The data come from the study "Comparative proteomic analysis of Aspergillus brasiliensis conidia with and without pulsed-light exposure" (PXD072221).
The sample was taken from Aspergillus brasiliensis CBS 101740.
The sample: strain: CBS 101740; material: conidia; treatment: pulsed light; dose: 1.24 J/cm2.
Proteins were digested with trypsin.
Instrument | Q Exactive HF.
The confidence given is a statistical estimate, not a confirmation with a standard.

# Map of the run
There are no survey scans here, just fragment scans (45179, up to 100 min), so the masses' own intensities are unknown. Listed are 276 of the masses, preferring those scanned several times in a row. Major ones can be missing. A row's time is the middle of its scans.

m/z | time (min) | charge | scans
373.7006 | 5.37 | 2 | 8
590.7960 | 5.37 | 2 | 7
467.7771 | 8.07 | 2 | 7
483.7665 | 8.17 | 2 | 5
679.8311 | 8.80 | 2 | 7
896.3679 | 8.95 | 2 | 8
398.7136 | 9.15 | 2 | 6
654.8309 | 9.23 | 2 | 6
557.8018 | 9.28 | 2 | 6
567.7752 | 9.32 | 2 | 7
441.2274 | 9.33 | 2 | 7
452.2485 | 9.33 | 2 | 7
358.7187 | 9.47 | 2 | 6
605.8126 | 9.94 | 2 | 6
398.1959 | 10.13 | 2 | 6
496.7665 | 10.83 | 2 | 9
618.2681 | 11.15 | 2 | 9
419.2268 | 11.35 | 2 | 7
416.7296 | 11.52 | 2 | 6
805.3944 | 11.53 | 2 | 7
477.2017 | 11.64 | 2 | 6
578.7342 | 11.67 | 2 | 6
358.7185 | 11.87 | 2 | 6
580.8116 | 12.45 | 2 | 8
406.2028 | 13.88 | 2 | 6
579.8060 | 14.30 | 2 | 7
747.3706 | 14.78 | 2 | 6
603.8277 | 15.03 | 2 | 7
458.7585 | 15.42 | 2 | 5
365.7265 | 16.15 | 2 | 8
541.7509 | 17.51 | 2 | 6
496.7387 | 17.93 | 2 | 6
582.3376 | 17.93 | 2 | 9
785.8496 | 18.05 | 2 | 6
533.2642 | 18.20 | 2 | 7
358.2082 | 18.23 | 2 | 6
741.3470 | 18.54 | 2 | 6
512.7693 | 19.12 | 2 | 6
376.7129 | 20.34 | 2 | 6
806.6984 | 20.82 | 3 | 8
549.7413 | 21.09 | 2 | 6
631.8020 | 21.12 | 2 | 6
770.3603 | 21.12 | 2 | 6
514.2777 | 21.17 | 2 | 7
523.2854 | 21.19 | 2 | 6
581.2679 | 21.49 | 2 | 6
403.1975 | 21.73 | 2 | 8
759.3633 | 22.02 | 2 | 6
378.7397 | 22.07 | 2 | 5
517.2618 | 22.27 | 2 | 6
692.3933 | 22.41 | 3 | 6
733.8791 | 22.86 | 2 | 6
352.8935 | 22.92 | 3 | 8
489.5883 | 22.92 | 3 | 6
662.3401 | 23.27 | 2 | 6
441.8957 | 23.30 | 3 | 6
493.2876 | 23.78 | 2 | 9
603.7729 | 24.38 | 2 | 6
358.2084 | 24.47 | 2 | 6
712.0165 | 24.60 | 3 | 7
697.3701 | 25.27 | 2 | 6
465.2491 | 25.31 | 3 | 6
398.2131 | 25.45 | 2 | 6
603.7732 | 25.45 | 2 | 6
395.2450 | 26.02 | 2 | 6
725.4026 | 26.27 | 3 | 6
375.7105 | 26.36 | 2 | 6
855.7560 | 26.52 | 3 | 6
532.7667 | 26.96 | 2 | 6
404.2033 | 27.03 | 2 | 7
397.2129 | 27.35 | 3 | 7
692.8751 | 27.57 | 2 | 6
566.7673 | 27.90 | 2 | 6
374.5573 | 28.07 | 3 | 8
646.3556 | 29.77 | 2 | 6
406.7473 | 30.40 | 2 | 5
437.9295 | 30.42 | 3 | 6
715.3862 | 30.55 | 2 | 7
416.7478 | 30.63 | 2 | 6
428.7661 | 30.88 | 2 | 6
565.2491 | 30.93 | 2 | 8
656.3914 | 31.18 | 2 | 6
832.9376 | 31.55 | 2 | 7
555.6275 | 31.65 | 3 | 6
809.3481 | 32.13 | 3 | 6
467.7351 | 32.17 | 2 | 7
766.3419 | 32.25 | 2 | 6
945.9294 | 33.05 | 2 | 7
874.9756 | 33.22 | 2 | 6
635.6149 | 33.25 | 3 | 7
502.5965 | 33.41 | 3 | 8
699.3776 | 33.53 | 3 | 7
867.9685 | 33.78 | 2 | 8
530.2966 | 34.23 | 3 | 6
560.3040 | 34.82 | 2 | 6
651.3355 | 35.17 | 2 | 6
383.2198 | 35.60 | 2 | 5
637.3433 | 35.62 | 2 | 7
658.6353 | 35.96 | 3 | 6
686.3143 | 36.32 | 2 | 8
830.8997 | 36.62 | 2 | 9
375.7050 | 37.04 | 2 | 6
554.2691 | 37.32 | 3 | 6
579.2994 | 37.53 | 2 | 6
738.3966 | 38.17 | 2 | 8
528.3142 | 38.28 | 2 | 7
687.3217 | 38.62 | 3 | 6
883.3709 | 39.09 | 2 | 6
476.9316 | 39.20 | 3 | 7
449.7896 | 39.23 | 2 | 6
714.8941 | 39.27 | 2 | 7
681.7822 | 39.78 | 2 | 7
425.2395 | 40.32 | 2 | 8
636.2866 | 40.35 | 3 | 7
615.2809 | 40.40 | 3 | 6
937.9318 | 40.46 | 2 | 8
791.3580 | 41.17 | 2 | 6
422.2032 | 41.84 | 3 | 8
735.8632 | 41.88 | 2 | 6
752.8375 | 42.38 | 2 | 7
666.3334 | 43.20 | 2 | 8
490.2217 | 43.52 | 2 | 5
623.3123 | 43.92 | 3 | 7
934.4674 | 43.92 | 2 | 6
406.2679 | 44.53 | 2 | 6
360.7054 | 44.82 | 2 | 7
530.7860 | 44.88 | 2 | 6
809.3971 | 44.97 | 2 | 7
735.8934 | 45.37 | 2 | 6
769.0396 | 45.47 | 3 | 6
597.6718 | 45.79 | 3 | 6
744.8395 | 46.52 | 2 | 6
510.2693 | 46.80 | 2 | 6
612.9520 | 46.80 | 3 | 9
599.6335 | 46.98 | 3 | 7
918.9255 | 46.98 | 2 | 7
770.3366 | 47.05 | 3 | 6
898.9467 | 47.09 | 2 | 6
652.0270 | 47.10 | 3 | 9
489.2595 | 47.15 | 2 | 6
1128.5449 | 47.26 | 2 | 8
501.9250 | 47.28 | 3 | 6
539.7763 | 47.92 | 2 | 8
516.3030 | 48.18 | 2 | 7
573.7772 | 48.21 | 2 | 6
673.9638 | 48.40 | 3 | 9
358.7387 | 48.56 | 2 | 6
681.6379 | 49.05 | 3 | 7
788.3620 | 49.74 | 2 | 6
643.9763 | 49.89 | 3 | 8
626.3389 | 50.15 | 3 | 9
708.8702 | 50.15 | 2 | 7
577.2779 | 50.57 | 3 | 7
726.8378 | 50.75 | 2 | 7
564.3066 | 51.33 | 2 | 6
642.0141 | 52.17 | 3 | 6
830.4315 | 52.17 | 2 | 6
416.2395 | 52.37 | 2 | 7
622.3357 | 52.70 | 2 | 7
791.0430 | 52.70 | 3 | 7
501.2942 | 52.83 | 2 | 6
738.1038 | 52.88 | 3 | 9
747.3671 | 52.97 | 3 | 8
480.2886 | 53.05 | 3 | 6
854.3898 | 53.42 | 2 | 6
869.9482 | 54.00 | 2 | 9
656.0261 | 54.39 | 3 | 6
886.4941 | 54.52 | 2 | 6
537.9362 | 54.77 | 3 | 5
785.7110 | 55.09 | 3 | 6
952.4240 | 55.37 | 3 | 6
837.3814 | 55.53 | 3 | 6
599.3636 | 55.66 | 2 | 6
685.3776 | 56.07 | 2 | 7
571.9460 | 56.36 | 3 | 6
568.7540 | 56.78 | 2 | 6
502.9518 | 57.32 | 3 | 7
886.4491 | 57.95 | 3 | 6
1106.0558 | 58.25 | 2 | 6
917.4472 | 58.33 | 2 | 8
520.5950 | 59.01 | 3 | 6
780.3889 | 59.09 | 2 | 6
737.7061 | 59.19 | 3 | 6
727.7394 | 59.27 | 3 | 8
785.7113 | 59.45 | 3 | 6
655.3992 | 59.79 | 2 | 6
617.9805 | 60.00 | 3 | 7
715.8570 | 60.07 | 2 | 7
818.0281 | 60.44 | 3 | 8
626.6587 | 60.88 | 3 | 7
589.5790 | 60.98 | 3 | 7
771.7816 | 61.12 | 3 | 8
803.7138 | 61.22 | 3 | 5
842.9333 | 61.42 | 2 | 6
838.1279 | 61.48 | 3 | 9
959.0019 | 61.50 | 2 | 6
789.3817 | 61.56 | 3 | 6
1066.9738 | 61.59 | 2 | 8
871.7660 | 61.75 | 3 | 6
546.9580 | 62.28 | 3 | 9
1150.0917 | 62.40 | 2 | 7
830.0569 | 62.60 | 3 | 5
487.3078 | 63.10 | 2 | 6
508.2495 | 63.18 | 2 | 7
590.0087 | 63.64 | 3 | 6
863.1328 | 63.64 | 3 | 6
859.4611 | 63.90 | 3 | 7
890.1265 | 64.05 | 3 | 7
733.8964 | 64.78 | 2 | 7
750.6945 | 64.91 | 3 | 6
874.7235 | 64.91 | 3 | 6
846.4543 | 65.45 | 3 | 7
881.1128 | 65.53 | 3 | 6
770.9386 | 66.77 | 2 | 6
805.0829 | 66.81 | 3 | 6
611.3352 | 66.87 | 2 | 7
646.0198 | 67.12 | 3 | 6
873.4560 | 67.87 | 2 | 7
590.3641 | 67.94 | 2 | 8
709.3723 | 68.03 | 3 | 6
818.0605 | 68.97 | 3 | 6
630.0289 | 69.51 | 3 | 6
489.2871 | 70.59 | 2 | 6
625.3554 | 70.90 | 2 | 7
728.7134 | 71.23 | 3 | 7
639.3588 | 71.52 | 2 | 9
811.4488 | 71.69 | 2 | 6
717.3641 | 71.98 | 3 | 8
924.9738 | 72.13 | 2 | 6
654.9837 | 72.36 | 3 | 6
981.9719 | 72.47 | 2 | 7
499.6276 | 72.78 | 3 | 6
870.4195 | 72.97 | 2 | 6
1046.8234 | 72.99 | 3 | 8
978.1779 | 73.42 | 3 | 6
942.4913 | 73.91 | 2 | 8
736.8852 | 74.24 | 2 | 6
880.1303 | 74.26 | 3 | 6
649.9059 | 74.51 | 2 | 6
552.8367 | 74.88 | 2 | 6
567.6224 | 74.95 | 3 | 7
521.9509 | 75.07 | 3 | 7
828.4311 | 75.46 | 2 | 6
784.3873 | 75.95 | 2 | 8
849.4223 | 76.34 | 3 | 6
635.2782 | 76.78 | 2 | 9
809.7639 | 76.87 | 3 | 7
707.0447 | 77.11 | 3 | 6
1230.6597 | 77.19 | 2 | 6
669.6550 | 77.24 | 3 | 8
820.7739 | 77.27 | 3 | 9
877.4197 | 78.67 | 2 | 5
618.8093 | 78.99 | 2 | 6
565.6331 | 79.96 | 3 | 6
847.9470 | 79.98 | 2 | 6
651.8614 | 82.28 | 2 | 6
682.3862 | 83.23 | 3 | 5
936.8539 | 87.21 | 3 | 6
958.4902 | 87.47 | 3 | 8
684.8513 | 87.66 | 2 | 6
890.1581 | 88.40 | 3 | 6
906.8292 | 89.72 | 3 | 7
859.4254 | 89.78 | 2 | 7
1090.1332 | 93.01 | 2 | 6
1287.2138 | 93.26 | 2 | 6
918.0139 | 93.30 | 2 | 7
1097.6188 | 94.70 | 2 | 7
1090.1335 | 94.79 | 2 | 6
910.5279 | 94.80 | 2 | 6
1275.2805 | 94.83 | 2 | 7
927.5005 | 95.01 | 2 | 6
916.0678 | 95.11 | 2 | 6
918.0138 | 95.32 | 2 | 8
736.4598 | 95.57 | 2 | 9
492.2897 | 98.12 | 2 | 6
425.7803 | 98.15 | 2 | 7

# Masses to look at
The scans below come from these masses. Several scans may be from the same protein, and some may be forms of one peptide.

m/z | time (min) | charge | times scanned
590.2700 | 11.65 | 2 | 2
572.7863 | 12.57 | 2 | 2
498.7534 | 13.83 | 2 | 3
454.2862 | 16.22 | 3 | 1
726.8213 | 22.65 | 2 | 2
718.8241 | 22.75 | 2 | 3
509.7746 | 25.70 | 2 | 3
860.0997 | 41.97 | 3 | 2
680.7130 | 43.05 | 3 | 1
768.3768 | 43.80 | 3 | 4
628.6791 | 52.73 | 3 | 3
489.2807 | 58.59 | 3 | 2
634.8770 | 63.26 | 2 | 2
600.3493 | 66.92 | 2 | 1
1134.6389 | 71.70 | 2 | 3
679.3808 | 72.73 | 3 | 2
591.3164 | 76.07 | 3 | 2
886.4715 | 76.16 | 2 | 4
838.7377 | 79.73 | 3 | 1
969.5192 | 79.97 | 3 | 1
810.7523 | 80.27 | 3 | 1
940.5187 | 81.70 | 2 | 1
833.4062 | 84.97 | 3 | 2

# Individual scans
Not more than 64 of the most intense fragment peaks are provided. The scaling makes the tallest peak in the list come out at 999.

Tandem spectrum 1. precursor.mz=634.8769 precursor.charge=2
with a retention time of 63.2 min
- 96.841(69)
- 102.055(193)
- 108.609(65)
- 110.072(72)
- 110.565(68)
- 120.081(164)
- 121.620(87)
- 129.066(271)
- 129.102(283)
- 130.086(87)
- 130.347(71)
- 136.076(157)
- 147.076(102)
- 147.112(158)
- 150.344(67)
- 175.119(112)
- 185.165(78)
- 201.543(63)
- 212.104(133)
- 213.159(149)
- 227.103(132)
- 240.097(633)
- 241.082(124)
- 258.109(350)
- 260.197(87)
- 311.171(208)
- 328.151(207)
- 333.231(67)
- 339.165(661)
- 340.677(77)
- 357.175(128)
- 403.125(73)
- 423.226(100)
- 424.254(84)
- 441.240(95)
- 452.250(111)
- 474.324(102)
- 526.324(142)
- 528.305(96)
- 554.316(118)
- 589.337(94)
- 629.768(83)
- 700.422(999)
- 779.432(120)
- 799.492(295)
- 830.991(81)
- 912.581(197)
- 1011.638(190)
Putative IDs:
1. EQVLVPETLLK - very strong
From: Ribosomal protein L30 ferredoxin-like fold domain-containing protein (ASPBRDRAFT_24561, A0A1L9UYV3)
Marked peaks: 102.055 is a1, 129.102 is y1-18, 130.086 is y1-17, 147.112 is y1, 185.165 is internal VL-28, 213.159 is internal VL, 227.103 is internal PE, 240.097 is b2-18, 241.082 is b2-17, 258.109 is b2, 260.197 is y2, 328.151 is internal PET, 339.165 is b3-18, 357.175 is b3, 452.250 is b4-18, 474.324 is y4, 554.316 is internal PETLL, 700.422 is y6, 799.492 is y7, 912.581 is y8, 1011.638 is y9

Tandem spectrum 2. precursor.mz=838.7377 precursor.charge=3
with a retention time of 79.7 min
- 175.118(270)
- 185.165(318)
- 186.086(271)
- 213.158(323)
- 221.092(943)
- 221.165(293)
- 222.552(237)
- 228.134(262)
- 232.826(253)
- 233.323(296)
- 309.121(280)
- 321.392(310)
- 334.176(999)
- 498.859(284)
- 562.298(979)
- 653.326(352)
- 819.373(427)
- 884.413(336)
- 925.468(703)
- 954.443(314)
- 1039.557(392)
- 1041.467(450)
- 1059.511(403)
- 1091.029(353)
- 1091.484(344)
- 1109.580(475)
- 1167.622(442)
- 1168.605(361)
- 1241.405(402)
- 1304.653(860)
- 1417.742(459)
Putative IDs:
1. YGIVC(+57.02)M(+15.99)EDLIHEIYTVGPNFK - strong
From: Ribosomal protein L30 ferredoxin-like fold domain-containing protein (ASPBRDRAFT_24561, A0A1L9UYV3)
Marked peaks: 185.165 is internal IV-28, 213.158 is internal IV, 221.092 is b2, 334.176 is b3, 562.298 is y5, 925.468 is y8, 1041.467 is y17^2+, 1091.029 is y18^2+, 1167.622 is y10, 1304.653 is y11, 1417.742 is y12

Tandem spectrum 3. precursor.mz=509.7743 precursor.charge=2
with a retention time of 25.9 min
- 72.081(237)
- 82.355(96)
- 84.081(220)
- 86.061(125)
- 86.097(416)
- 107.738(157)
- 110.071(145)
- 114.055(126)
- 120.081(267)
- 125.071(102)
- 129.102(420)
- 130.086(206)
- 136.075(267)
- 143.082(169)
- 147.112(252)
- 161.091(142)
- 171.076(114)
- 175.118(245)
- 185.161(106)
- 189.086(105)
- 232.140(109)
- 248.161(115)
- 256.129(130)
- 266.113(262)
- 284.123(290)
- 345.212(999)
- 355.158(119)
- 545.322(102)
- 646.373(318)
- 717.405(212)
Putative IDs:
1. (+42.01)-ASTATTVPTK - very strong
From: Ribosomal protein L30 ferredoxin-like fold domain-containing protein (ASPBRDRAFT_24561, A0A1L9UYV3)
Marked peaks: 72.081 is V immonium, 84.081 is K-17 immonium, 86.061 is a1, 114.055 is b1, 129.102 is y1-18, 130.086 is y1-17, 147.112 is y1, 161.091 is internal ST-28, 171.076 is internal ST-18, 189.086 is internal ST, 248.161 is y2, 284.123 is b3-18, 345.212 is y3, 355.158 is b4-18, 545.322 is y5, 646.373 is y6, 717.405 is y7

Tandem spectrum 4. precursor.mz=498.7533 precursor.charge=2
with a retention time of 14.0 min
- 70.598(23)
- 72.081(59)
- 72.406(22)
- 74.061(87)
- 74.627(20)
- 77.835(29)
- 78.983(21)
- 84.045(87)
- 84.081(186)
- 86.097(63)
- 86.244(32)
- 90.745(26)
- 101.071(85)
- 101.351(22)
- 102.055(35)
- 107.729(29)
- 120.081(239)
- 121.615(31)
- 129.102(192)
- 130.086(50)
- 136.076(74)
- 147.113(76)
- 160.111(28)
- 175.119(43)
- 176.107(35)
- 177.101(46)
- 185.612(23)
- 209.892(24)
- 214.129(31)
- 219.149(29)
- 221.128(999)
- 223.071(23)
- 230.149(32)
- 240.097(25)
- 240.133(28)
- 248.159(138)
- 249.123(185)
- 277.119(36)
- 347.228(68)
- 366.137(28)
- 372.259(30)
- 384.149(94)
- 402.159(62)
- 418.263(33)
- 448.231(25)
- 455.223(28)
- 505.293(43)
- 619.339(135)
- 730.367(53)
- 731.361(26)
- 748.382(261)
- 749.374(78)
Putative IDs:
1. TFENSAVTK - very strong
From: Large ribosomal subunit protein uL4 (ASPBRDRAFT_45745, A0A1L9UCZ0)
Marked peaks: 72.081 is V immonium, 74.061 is a1, 84.045 is E-18 immonium, 84.081 is K-17 immonium, 102.055 is E immonium, 120.081 is F immonium, 129.102 is y1-18, 130.086 is y1-17, 147.113 is y1, 221.128 is a2, 230.149 is y2-18, 248.159 is y2, 249.123 is b2, 277.119 is internal FE, 347.228 is y3, 402.159 is internal ENSA, 418.263 is y4, 448.231 is y8^2+, 505.293 is y5, 619.339 is y6, 730.367 is y7-18, 731.361 is y7-17, 748.382 is y7

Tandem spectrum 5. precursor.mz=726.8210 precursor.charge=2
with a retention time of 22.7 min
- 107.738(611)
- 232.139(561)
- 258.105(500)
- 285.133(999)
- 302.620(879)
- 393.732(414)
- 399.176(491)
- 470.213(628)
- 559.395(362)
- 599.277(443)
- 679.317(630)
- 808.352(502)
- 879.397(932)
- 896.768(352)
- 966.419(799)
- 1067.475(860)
Putative IDs:
1. AGEQTSAESW(+15.99)GTGR - moderate
From: Large ribosomal subunit protein uL4 (ASPBRDRAFT_45745, A0A1L9UCZ0), if the peptide is right
Marked peaks: 232.139 is y2, 258.105 is b3, 679.317 is y6, 808.352 is y7, 879.397 is y8, 966.419 is y9, 1067.475 is y10

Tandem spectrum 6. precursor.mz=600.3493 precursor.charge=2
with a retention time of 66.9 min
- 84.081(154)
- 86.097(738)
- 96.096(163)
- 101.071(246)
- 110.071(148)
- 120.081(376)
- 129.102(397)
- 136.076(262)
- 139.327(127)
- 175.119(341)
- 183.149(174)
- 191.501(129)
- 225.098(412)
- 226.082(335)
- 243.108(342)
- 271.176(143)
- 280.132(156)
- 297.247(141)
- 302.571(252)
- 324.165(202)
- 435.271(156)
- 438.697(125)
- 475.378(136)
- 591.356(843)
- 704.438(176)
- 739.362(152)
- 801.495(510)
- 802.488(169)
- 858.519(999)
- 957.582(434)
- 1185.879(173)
Putative IDs:
1. QNVGPLGVFIR - very strong
From: NADH-ubiquinone oxidoreductase 213 kDa subunit (ASPBRDRAFT_40802, A0A1L9UN66)
Marked peaks: 86.097 is L/I immonium, 101.071 is a1, 120.081 is F immonium, 175.119 is y1, 225.098 is b2-18, 226.082 is b2-17, 243.108 is b2, 271.176 is y2-17, 324.165 is b3-18, 435.271 is y3, 591.356 is y5, 704.438 is y6, 801.495 is y7, 858.519 is y8, 957.582 is y9

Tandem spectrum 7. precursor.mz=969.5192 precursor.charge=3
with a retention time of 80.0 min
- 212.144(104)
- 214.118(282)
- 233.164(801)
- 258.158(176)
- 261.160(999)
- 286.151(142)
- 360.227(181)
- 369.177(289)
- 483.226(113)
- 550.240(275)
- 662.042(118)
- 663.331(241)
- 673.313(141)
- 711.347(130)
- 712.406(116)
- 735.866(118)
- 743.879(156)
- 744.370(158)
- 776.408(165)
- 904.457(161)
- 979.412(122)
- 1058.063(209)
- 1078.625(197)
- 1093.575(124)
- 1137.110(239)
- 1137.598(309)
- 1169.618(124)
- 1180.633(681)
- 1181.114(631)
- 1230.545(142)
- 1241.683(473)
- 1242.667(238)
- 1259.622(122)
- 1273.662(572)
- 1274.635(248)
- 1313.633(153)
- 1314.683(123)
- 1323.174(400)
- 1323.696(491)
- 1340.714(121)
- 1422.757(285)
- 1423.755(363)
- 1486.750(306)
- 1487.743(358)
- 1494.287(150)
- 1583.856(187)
Putative IDs:
1. FIVWSSAAFEALDKVYGTTTTASALKK selected as M+1 - strong
From: Large ribosomal subunit protein uL4 (ASPBRDRAFT_45745, A0A1L9UCZ0)
Marked peaks: 233.164 is a2, 261.160 is b2, 360.227 is b3, 1058.063 is y20^2+, 1078.625 is y11, 1093.575 is y21^2+, 1137.110 is y22^2+, 1180.633 is y23^2+, 1241.683 is y12, 1259.622 is b24^2+, 1273.662 is y24^2+, 1314.683 is y25-17^2+, 1323.174 is y25^2+, 1323.696 is y13-17, 1583.856 is y15

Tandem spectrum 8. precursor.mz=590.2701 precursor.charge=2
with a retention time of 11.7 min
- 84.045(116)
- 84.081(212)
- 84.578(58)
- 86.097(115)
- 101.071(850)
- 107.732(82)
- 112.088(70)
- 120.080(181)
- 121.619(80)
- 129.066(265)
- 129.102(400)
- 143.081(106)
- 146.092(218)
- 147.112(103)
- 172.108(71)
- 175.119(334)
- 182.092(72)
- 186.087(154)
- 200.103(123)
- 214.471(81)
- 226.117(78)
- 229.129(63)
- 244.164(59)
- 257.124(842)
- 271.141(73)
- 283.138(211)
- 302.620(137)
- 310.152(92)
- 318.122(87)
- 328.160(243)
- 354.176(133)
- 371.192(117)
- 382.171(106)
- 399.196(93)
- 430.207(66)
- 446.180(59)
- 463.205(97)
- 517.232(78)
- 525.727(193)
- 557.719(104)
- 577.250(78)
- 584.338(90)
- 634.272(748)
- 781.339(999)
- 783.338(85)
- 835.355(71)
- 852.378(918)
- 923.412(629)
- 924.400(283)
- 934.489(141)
Putative IDs:
1. AGQAAFGNQC(+57.02)R - very strong
From: Large ribosomal subunit protein uL4 (ASPBRDRAFT_45745, A0A1L9UCZ0)
Marked peaks: 84.045 is Q-17 immonium, 101.071 is a2, 112.088 is R-17 immonium, 120.080 is F immonium, 129.066 is b2, 143.081 is internal AA, 172.108 is internal QA-28, 175.119 is y1, 186.087 is internal GQ, 200.103 is internal QA, 229.129 is a3, 257.124 is b3, 271.141 is internal QAA, 310.152 is b4-18, 318.122 is y2-17, 328.160 is b4, 382.171 is b5-17, 399.196 is b5, 446.180 is y3-17, 463.205 is y3, 577.250 is y4, 634.272 is y5, 781.339 is y6, 835.355 is y7-17, 852.378 is y7, 923.412 is y8

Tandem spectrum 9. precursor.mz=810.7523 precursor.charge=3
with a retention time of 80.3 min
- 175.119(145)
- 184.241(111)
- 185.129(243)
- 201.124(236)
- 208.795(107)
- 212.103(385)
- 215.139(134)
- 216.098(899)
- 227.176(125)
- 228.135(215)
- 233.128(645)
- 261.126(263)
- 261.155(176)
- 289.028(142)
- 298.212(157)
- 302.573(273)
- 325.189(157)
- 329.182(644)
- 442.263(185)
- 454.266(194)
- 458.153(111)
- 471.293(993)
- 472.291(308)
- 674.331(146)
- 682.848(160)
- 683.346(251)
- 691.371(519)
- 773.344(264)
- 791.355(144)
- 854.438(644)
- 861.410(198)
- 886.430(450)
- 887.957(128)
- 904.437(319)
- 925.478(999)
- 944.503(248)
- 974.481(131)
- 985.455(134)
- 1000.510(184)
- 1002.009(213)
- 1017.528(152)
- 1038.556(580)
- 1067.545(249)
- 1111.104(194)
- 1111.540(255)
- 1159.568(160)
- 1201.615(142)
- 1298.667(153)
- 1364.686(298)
Putative IDs:
1. ATQEM(+15.99)LTIINPYIAYGYPNLK selected as M+1 - very strong
From: Ribosomal protein L30 ferredoxin-like fold domain-containing protein (ASPBRDRAFT_24561, A0A1L9UYV3)
Marked peaks: 185.129 is internal IA, 212.103 is internal NP, 215.139 is internal LT, 227.176 is internal II, 228.135 is internal IN, 261.126 is internal M(+15.99)L, 442.263 is internal TIIN, 454.266 is y4-17, 471.293 is y4, 691.371 is y6, 773.344 is b7-18, 791.355 is b7, 854.438 is y7, 886.430 is b8-18, 904.437 is b8, 925.478 is y8, 1000.510 is b9-17, 1017.528 is b9, 1038.556 is y9, 1201.615 is y10, 1298.667 is y11

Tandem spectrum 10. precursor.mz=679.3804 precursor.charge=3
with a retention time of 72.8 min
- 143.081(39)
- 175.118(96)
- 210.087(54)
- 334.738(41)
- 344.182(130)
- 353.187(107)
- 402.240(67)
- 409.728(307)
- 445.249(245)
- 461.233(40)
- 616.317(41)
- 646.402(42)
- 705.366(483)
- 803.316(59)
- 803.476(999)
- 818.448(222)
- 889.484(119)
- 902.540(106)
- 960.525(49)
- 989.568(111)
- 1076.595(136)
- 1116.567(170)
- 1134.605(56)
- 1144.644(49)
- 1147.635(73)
Putative IDs:
1. RFATASALAASSVPSLLFAR - strong
From: Large ribosomal subunit protein uL4 (ASPBRDRAFT_45745, A0A1L9UCZ0)
Marked peaks: 143.081 is internal AA, 175.118 is y1, 344.182 is b7-18^2+, 353.187 is b7^2+, 402.240 is y7^2+, 409.728 is b8^2+, 445.249 is b9^2+, 616.317 is b6-18, 705.366 is b7, 803.476 is y7, 818.448 is b8, 889.484 is b9, 902.540 is y8, 960.525 is b10, 989.568 is y9, 1076.595 is y10, 1116.567 is b12-18, 1147.635 is y11

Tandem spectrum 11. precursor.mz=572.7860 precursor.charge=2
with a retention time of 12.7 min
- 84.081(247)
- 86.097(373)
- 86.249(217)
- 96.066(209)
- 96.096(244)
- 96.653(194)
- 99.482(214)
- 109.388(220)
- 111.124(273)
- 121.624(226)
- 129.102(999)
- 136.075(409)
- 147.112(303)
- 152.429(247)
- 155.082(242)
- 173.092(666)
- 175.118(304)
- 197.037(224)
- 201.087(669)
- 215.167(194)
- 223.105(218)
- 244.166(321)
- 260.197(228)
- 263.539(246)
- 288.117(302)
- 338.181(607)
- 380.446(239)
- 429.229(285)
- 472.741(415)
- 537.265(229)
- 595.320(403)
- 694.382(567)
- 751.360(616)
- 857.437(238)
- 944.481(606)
Putative IDs:
1. AESYVKEYR - very strong
From: Ribosomal protein L30 ferredoxin-like fold domain-containing protein (ASPBRDRAFT_24561, A0A1L9UYV3)
Marked peaks: 84.081 is K-17 immonium, 136.075 is Y immonium, 173.092 is a2, 175.118 is y1, 201.087 is b2, 288.117 is b3, 338.181 is y2, 429.229 is y6^2+, 472.741 is y7^2+, 537.265 is y8^2+, 595.320 is y4, 694.382 is y5, 857.437 is y6, 944.481 is y7

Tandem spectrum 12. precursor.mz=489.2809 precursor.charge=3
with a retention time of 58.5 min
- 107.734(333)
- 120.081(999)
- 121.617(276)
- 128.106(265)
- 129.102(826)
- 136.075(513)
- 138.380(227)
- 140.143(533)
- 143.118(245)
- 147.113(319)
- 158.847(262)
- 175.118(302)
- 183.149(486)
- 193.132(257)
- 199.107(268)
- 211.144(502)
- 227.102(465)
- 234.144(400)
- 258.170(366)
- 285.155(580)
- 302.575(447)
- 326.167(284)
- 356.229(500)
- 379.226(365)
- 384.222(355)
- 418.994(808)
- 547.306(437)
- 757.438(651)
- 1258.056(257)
Putative IDs:
1. VANVPEVPLVVDSK - strong
From: Large ribosomal subunit protein uL4 (ASPBRDRAFT_45745, A0A1L9UCZ0)
Marked peaks: 129.102 is y1-18, 143.118 is a2, 147.113 is y1, 234.144 is y2, 285.155 is b3, 356.229 is a4, 379.226 is y7^2+, 384.222 is b4, 547.306 is y5, 757.438 is y7

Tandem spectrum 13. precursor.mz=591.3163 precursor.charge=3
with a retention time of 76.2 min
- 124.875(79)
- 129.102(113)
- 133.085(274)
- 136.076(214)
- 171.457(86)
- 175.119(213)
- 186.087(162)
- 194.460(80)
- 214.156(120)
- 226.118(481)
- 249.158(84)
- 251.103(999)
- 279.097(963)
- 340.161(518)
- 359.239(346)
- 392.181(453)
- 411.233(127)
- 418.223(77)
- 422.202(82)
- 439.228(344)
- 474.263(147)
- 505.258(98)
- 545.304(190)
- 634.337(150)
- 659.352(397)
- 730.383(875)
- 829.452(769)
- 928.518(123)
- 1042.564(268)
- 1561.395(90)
Putative IDs:
1. DYLLPQNVVANADLAR - very strong
From: Large ribosomal subunit protein uL4 (ASPBRDRAFT_45745, A0A1L9UCZ0)
Marked peaks: 136.076 is Y immonium, 175.119 is y1, 186.087 is internal AN, 226.118 is internal PQ, 251.103 is a2, 279.097 is b2, 340.161 is internal PQN, 359.239 is y3, 392.181 is b3, 439.228 is internal PQNV, 474.263 is y4, 545.304 is y5, 634.337 is y12^2+, 659.352 is y6, 730.383 is b6, 829.452 is y8, 928.518 is y9, 1042.564 is b9

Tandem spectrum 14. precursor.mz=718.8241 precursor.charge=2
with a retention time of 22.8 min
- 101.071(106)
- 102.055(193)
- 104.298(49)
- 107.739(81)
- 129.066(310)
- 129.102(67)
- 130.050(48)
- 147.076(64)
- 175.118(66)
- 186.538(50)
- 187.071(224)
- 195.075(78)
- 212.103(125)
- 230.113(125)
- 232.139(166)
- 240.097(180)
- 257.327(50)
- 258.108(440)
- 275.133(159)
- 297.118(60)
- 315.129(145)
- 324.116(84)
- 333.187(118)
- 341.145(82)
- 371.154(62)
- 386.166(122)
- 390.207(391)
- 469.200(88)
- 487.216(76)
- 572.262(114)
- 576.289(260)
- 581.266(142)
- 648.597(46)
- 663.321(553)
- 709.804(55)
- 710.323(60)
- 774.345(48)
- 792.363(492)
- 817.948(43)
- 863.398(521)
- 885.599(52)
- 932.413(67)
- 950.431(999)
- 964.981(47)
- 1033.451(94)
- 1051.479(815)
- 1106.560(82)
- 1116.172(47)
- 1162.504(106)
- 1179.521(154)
Putative IDs:
1. AGEQTSAESWGTGR - very strong
From: Large ribosomal subunit protein uL4 (ASPBRDRAFT_45745, A0A1L9UCZ0)
Marked peaks: 101.071 is a2, 102.055 is E immonium, 129.066 is b2, 175.118 is y1, 187.071 is internal GE, 230.113 is a3, 232.139 is y2, 240.097 is b3-18, 258.108 is b3, 297.118 is internal GEQ-18, 315.129 is internal GEQ, 333.187 is y3, 386.166 is b4, 390.207 is y4, 469.200 is b5-18, 487.216 is b5, 576.289 is y5, 581.266 is y11-18^2+, 663.321 is y6, 774.345 is y7-18, 792.363 is y7, 863.398 is y8, 932.413 is y9-18, 950.431 is y9, 1051.479 is y10, 1162.504 is y11-17

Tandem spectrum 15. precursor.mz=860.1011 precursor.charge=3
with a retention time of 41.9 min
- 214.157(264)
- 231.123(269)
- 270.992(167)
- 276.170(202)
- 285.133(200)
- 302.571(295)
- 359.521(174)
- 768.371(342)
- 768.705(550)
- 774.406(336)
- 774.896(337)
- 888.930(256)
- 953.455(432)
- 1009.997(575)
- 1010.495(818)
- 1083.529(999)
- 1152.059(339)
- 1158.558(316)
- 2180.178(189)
Putative IDs:
1. FKHFIEGGDYGNREENINGLIR - strong
From: Ribosomal protein L30 ferredoxin-like fold domain-containing protein (ASPBRDRAFT_24561, A0A1L9UYV3)
Marked peaks: 276.170 is b2, 285.133 is internal HF, 768.371 is y20^3+, 768.705 is y20^3+ M+1, 888.930 is y16^2+, 953.455 is y17^2+, 1009.997 is y18^2+, 1010.495 is y18^2+ M+1, 1083.529 is y19^2+, 1152.059 is y20^2+

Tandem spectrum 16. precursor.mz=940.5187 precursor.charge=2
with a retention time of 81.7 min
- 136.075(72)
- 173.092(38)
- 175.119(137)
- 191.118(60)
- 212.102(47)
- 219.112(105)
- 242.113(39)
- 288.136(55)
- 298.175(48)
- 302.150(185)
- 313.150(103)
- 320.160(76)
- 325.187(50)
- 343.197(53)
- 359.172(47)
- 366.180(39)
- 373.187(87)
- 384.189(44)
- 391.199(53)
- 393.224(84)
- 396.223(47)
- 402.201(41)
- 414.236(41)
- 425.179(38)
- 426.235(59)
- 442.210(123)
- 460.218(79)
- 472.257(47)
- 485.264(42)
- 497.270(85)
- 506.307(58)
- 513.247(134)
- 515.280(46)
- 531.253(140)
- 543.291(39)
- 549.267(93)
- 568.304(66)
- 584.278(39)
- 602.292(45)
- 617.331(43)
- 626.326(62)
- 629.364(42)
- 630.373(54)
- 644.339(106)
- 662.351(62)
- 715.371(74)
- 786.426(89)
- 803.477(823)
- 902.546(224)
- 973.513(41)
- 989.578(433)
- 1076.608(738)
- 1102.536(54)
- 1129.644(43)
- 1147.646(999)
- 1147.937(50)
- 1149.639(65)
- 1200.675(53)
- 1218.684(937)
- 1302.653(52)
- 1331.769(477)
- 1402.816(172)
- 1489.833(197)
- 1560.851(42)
Compared with scan 10, the neutral mass is about 156.10 Da lighter. Recurring here: scan 10's y1, y7, y8, y9, y10 and y11. Moved by the same mass: that scan's b7 to 549.267 (b6 here), b8 to 662.351 (b7 here).
Putative IDs:
1. FATASALAASSVPSLLFAR - very strong
From: Large ribosomal subunit protein uL4 (ASPBRDRAFT_45745, A0A1L9UCZ0)
Marked peaks: 173.092 is internal AT, 175.119 is y1, 191.118 is a2, 219.112 is b2, 298.175 is internal PSL, 302.150 is b3-18, 320.160 is b3, 343.197 is internal ASAL, 373.187 is b4-18, 391.199 is b4, 393.224 is y3, 460.218 is b5-18, 506.307 is y4, 531.253 is b6-18, 549.267 is b6, 629.364 is internal PSLLFA, 644.339 is b7-18, 662.351 is b7, 715.371 is b8-18, 803.477 is y7, 902.546 is y8, 989.578 is y9, 1076.608 is y10, 1129.644 is y11-18, 1147.646 is y11, 1200.675 is y12-18, 1218.684 is y12, 1331.769 is y13, 1402.816 is y14, 1489.833 is y15

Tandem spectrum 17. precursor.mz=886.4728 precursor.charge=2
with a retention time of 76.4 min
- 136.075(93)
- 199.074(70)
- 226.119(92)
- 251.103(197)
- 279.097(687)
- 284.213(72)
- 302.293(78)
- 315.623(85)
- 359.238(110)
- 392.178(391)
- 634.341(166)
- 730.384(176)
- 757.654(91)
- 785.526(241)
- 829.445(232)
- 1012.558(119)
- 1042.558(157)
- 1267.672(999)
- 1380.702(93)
The same neutral mass as scan 13, in a different charge state and at about the same time. Shared peaks include that scan's b2, b3, b6, b9, y3, y8 and y12^2+.
Putative IDs:
1. DYLLPQNVVANADLAR - strong
From: Large ribosomal subunit protein uL4 (ASPBRDRAFT_45745, A0A1L9UCZ0)
Marked peaks: 136.075 is Y immonium, 226.119 is internal PQ, 251.103 is a2, 279.097 is b2, 359.238 is y3, 392.178 is b3, 634.341 is y12^2+, 730.384 is b6, 829.445 is y8, 1042.558 is b9, 1267.672 is y12

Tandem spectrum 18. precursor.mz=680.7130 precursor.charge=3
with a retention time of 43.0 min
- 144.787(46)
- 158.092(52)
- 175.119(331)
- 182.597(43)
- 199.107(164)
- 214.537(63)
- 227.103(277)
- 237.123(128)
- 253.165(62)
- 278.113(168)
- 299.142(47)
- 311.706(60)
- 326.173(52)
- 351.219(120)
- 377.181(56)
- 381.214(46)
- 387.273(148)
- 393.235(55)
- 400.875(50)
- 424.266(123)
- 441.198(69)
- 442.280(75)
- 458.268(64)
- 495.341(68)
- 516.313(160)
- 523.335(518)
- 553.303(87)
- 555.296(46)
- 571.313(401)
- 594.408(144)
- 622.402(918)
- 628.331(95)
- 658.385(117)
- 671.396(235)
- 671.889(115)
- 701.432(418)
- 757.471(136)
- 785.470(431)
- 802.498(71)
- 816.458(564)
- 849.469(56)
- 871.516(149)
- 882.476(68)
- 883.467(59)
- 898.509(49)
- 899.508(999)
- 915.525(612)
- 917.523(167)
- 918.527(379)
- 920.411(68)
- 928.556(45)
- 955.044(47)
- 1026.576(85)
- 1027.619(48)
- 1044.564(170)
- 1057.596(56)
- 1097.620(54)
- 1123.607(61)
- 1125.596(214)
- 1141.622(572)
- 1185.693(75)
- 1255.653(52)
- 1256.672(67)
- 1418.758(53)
Putative IDs:
1. RGPLVVYNPEVDGKELVR - very strong
From: Large ribosomal subunit protein uL4 (ASPBRDRAFT_45745, A0A1L9UCZ0)
Marked peaks: 158.092 is y1-17, 175.119 is y1, 199.107 is internal PE-28, 227.103 is internal PE, 253.165 is b5-18^2+, 278.113 is internal YN, 311.706 is b6^2+, 326.173 is internal PEV, 351.219 is y6^2+, 377.181 is internal VYN, 387.273 is y3, 393.235 is b7^2+, 424.266 is b4, 441.198 is internal PEVD, 458.268 is y8^2+, 495.341 is a5, 516.313 is y4, 523.335 is b5, 571.313 is y10^2+, 594.408 is a6, 622.402 is b6, 628.331 is y11^2+, 701.432 is y6, 757.471 is a7, 785.470 is b7, 816.458 is y7, 871.516 is a8, 882.476 is b8-17, 898.509 is y8-17, 899.508 is b8, 915.525 is y8, 1044.564 is y9, 1123.607 is y10-18, 1125.596 is b10, 1141.622 is y10, 1255.653 is y11

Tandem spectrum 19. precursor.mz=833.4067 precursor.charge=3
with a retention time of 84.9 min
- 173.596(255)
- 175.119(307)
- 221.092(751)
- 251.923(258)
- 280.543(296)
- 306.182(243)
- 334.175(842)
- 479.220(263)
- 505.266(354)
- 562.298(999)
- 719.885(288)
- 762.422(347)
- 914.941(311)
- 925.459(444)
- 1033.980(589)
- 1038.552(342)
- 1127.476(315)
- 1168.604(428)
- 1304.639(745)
Relative to scan 2, this peptide measures about 15.99 Da lighter. The peaks in common include that scan's b2, b3, y5, y8 and y11.
Putative IDs:
1. YGIVC(+57.02)MEDLIHEIYTVGPNFK - strong
From: Ribosomal protein L30 ferredoxin-like fold domain-containing protein (ASPBRDRAFT_24561, A0A1L9UYV3)
Marked peaks: 221.092 is b2, 306.182 is a3, 334.175 is b3, 562.298 is y5, 762.422 is y7, 925.459 is y8, 1038.552 is y9, 1304.639 is y11

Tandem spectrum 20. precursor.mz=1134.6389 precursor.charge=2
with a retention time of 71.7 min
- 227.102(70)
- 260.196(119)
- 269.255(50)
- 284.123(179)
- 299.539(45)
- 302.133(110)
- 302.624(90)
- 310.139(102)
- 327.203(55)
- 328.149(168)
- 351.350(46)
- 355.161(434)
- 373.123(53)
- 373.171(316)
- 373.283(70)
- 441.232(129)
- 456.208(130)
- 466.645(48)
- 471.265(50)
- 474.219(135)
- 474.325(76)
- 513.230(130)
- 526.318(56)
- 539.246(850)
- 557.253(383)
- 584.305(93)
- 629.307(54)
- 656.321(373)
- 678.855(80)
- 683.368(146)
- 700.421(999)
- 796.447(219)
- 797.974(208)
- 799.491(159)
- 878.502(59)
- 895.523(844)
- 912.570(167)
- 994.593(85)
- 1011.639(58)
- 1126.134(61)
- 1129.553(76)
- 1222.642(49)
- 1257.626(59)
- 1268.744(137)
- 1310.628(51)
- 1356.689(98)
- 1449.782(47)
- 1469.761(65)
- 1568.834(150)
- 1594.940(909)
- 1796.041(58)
Against scan 1, this peptide measures about 999.52 Da heavier. Recurring here: that scan's y2, y4, y6, y7, y8 and y9. Moved by the same mass: that scan's b2 to 1257.626 (b12 here), b3 to 1356.689 (b13 here).
Putative IDs:
1. (+42.01)-ASTATTVPTKEQVLVPETLLK - very strong
From: Ribosomal protein L30 ferredoxin-like fold domain-containing protein (ASPBRDRAFT_24561, A0A1L9UYV3)
Marked peaks: 227.102 is internal PE, 260.196 is y2, 284.123 is b3-18, 302.133 is b3, 310.139 is internal PET-18, 327.203 is internal PTK, 328.149 is internal PET, 355.161 is b4-18, 373.171 is b4, 373.283 is y3, 441.232 is internal PETL, 456.208 is b5-18, 474.219 is b5, 474.325 is y4, 557.253 is b6-18, 584.305 is internal PTKEQ, 629.307 is b12^2+, 656.321 is b7-18, 678.855 is b13^2+, 683.368 is internal PTKEQV, 700.421 is y6, 797.974 is y14^2+, 799.491 is y7, 912.570 is y8, 1011.639 is y9, 1126.134 is precursor-17^2+, 1129.553 is b11, 1257.626 is b12, 1268.744 is y11, 1356.689 is b13, 1469.761 is b14, 1568.834 is b15, 1594.940 is y14

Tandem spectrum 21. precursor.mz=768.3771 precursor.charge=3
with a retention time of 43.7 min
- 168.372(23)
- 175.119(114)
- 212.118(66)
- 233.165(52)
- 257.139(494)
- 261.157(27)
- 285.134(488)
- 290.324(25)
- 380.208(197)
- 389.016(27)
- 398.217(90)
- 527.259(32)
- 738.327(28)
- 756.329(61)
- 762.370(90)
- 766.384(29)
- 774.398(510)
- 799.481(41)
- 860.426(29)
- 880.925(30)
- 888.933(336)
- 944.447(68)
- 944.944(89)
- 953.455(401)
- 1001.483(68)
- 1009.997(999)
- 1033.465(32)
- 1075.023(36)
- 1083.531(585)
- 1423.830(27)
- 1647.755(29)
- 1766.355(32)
Compared with scan 15, the neutral mass is about 275.17 Da lighter. Recurring here: scan 15's y16^2+, y17^2+, y18^2+ and y19^2+.
Putative IDs:
1. HFIEGGDYGNREENINGLIR - strong
From: Ribosomal protein L30 ferredoxin-like fold domain-containing protein (ASPBRDRAFT_24561, A0A1L9UYV3)
Marked peaks: 175.119 is y1, 233.165 is internal FI-28, 257.139 is a2, 261.157 is internal FI, 285.134 is b2, 380.208 is b3-18, 398.217 is b3, 527.259 is b4, 738.327 is b7-18, 756.329 is b7, 762.370 is precursor-18^3+, 774.398 is y13^2+, 799.481 is y7, 860.426 is y15^2+, 888.933 is y16^2+, 944.447 is y17-18^2+, 944.944 is y17-17^2+, 953.455 is y17^2+, 1001.483 is y18-17^2+, 1009.997 is y18^2+, 1075.023 is y19-17^2+, 1083.531 is y19^2+

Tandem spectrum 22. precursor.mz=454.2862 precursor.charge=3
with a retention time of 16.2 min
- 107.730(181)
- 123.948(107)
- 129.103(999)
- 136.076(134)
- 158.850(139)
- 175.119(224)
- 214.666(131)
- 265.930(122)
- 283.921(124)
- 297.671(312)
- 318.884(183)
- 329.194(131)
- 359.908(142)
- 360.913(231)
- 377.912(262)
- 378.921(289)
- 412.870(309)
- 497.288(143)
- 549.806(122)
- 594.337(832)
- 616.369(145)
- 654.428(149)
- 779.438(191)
Putative IDs:
1. IKGINKIPPQPR - strong
From: Ribosomal protein L30 ferredoxin-like fold domain-containing protein (ASPBRDRAFT_24561, A0A1L9UYV3)
Marked peaks: 175.119 is y1, 297.671 is y5^2+, 497.288 is y4, 594.337 is y5, 654.428 is b6

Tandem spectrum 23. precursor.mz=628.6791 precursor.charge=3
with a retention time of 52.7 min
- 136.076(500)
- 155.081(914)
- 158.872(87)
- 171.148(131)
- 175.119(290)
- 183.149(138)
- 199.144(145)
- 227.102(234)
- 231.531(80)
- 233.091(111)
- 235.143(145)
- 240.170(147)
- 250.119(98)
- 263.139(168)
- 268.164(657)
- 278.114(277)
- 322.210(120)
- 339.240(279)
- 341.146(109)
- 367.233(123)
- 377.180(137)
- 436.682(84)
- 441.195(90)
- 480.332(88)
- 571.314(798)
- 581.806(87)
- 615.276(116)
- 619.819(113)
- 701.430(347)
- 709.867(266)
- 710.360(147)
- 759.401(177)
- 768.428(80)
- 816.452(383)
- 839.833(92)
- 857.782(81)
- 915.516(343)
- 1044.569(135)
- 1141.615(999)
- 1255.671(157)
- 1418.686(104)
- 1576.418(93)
Relative to scan 18, the neutral mass is about 156.10 Da lighter. The peaks in common include that scan's y1, y6, y7, y8, y9, y10, y10^2+ and y11. Moved by the same mass: that scan's b4 to 268.164 (b3 here), b5 to 367.233 (b4 here).
Putative IDs:
1. GPLVVYNPEVDGKELVR - very strong
From: Large ribosomal subunit protein uL4 (ASPBRDRAFT_45745, A0A1L9UCZ0)
Marked peaks: 136.076 is Y immonium, 155.081 is b2, 171.148 is internal VV-28, 175.119 is y1, 199.144 is internal VV, 227.102 is internal PE, 235.143 is internal VY-28, 240.170 is a3, 250.119 is internal YN-28, 263.139 is internal VY, 268.164 is b3, 278.114 is internal YN, 339.240 is a4, 341.146 is internal NPE, 367.233 is b4, 377.180 is internal VYN, 441.195 is internal PEVD, 571.314 is y10^2+, 619.819 is y11-17^2+, 701.430 is y6, 709.867 is y12^2+, 759.401 is y13^2+, 816.452 is y7, 915.516 is y8, 1044.569 is y9, 1141.615 is y10, 1255.671 is y11

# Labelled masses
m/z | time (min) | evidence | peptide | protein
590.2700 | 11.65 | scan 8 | AGQAAFGNQC(+57.02)R | Large ribosomal subunit protein uL4 (A0A1L9UCZ0)
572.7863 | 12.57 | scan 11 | AESYVKEYR | Ribosomal protein L30 ferredoxin-like fold domain-containing protein (A0A1L9UYV3)
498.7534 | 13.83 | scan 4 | TFENSAVTK | Large ribosomal subunit protein uL4 (A0A1L9UCZ0)
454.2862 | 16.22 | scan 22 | IKGINKIPPQPR | Ribosomal protein L30 ferredoxin-like fold domain-containing protein (A0A1L9UYV3)
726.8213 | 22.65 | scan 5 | AGEQTSAESW(+15.99)GTGR (uncertain) | Large ribosomal subunit protein uL4 (A0A1L9UCZ0), if the peptide is right
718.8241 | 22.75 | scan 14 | AGEQTSAESWGTGR | Large ribosomal subunit protein uL4 (A0A1L9UCZ0)
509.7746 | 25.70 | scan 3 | (+42.01)-ASTATTVPTK | Ribosomal protein L30 ferredoxin-like fold domain-containing protein (A0A1L9UYV3)
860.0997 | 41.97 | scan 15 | FKHFIEGGDYGNREENINGLIR | Ribosomal protein L30 ferredoxin-like fold domain-containing protein (A0A1L9UYV3)
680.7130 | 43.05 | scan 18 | RGPLVVYNPEVDGKELVR | Large ribosomal subunit protein uL4 (A0A1L9UCZ0)
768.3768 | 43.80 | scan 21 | HFIEGGDYGNREENINGLIR | Ribosomal protein L30 ferredoxin-like fold domain-containing protein (A0A1L9UYV3)
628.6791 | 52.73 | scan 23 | GPLVVYNPEVDGKELVR | Large ribosomal subunit protein uL4 (A0A1L9UCZ0)
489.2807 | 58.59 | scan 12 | VANVPEVPLVVDSK | Large ribosomal subunit protein uL4 (A0A1L9UCZ0)
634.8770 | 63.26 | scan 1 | EQVLVPETLLK | Ribosomal protein L30 ferredoxin-like fold domain-containing protein (A0A1L9UYV3)
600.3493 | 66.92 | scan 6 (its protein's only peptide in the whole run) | QNVGPLGVFIR | NADH-ubiquinone oxidoreductase 213 kDa subunit (A0A1L9UN66) (rests on one peptide)
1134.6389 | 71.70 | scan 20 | (+42.01)-ASTATTVPTKEQVLVPETLLK | Ribosomal protein L30 ferredoxin-like fold domain-containing protein (A0A1L9UYV3)
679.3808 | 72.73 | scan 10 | RFATASALAASSVPSLLFAR | Large ribosomal subunit protein uL4 (A0A1L9UCZ0)
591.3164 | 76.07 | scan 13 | DYLLPQNVVANADLAR | Large ribosomal subunit protein uL4 (A0A1L9UCZ0)
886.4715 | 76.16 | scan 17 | DYLLPQNVVANADLAR | Large ribosomal subunit protein uL4 (A0A1L9UCZ0)
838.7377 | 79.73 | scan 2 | YGIVC(+57.02)M(+15.99)EDLIHEIYTVGPNFK | Ribosomal protein L30 ferredoxin-like fold domain-containing protein (A0A1L9UYV3)
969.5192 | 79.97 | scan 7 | FIVWSSAAFEALDKVYGTTTTASALKK selected as M+1 | Large ribosomal subunit protein uL4 (A0A1L9UCZ0)
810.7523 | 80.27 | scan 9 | ATQEM(+15.99)LTIINPYIAYGYPNLK selected as M+1 | Ribosomal protein L30 ferredoxin-like fold domain-containing protein (A0A1L9UYV3)
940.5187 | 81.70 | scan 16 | FATASALAASSVPSLLFAR | Large ribosomal subunit protein uL4 (A0A1L9UCZ0)
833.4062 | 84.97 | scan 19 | YGIVC(+57.02)MEDLIHEIYTVGPNFK | Ribosomal protein L30 ferredoxin-like fold domain-containing protein (A0A1L9UYV3)

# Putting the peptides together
- Scans 1, 2, 3, 9, 11, 15, 19, 20, 21 and 22: 9 peptides of Ribosomal protein L30 ferredoxin-like fold domain-containing protein (ASPBRDRAFT_24561, A0A1L9UYV3). These scans cover residues 2-22, 56-64, 97-108, 130-150, 184-204 and 227-248 of its 251 residues.
- Scans 4, 7, 8, 10, 12, 13, 14, 16, 17, 18 and 23: 10 peptides of Large ribosomal subunit protein uL4 (ASPBRDRAFT_45745, A0A1L9UCZ0). These scans cover residues 15-28, 44-54, 78-97, 101-123, 165-182 and 212-254 of its 330 residues. Scan 5 may belong here too.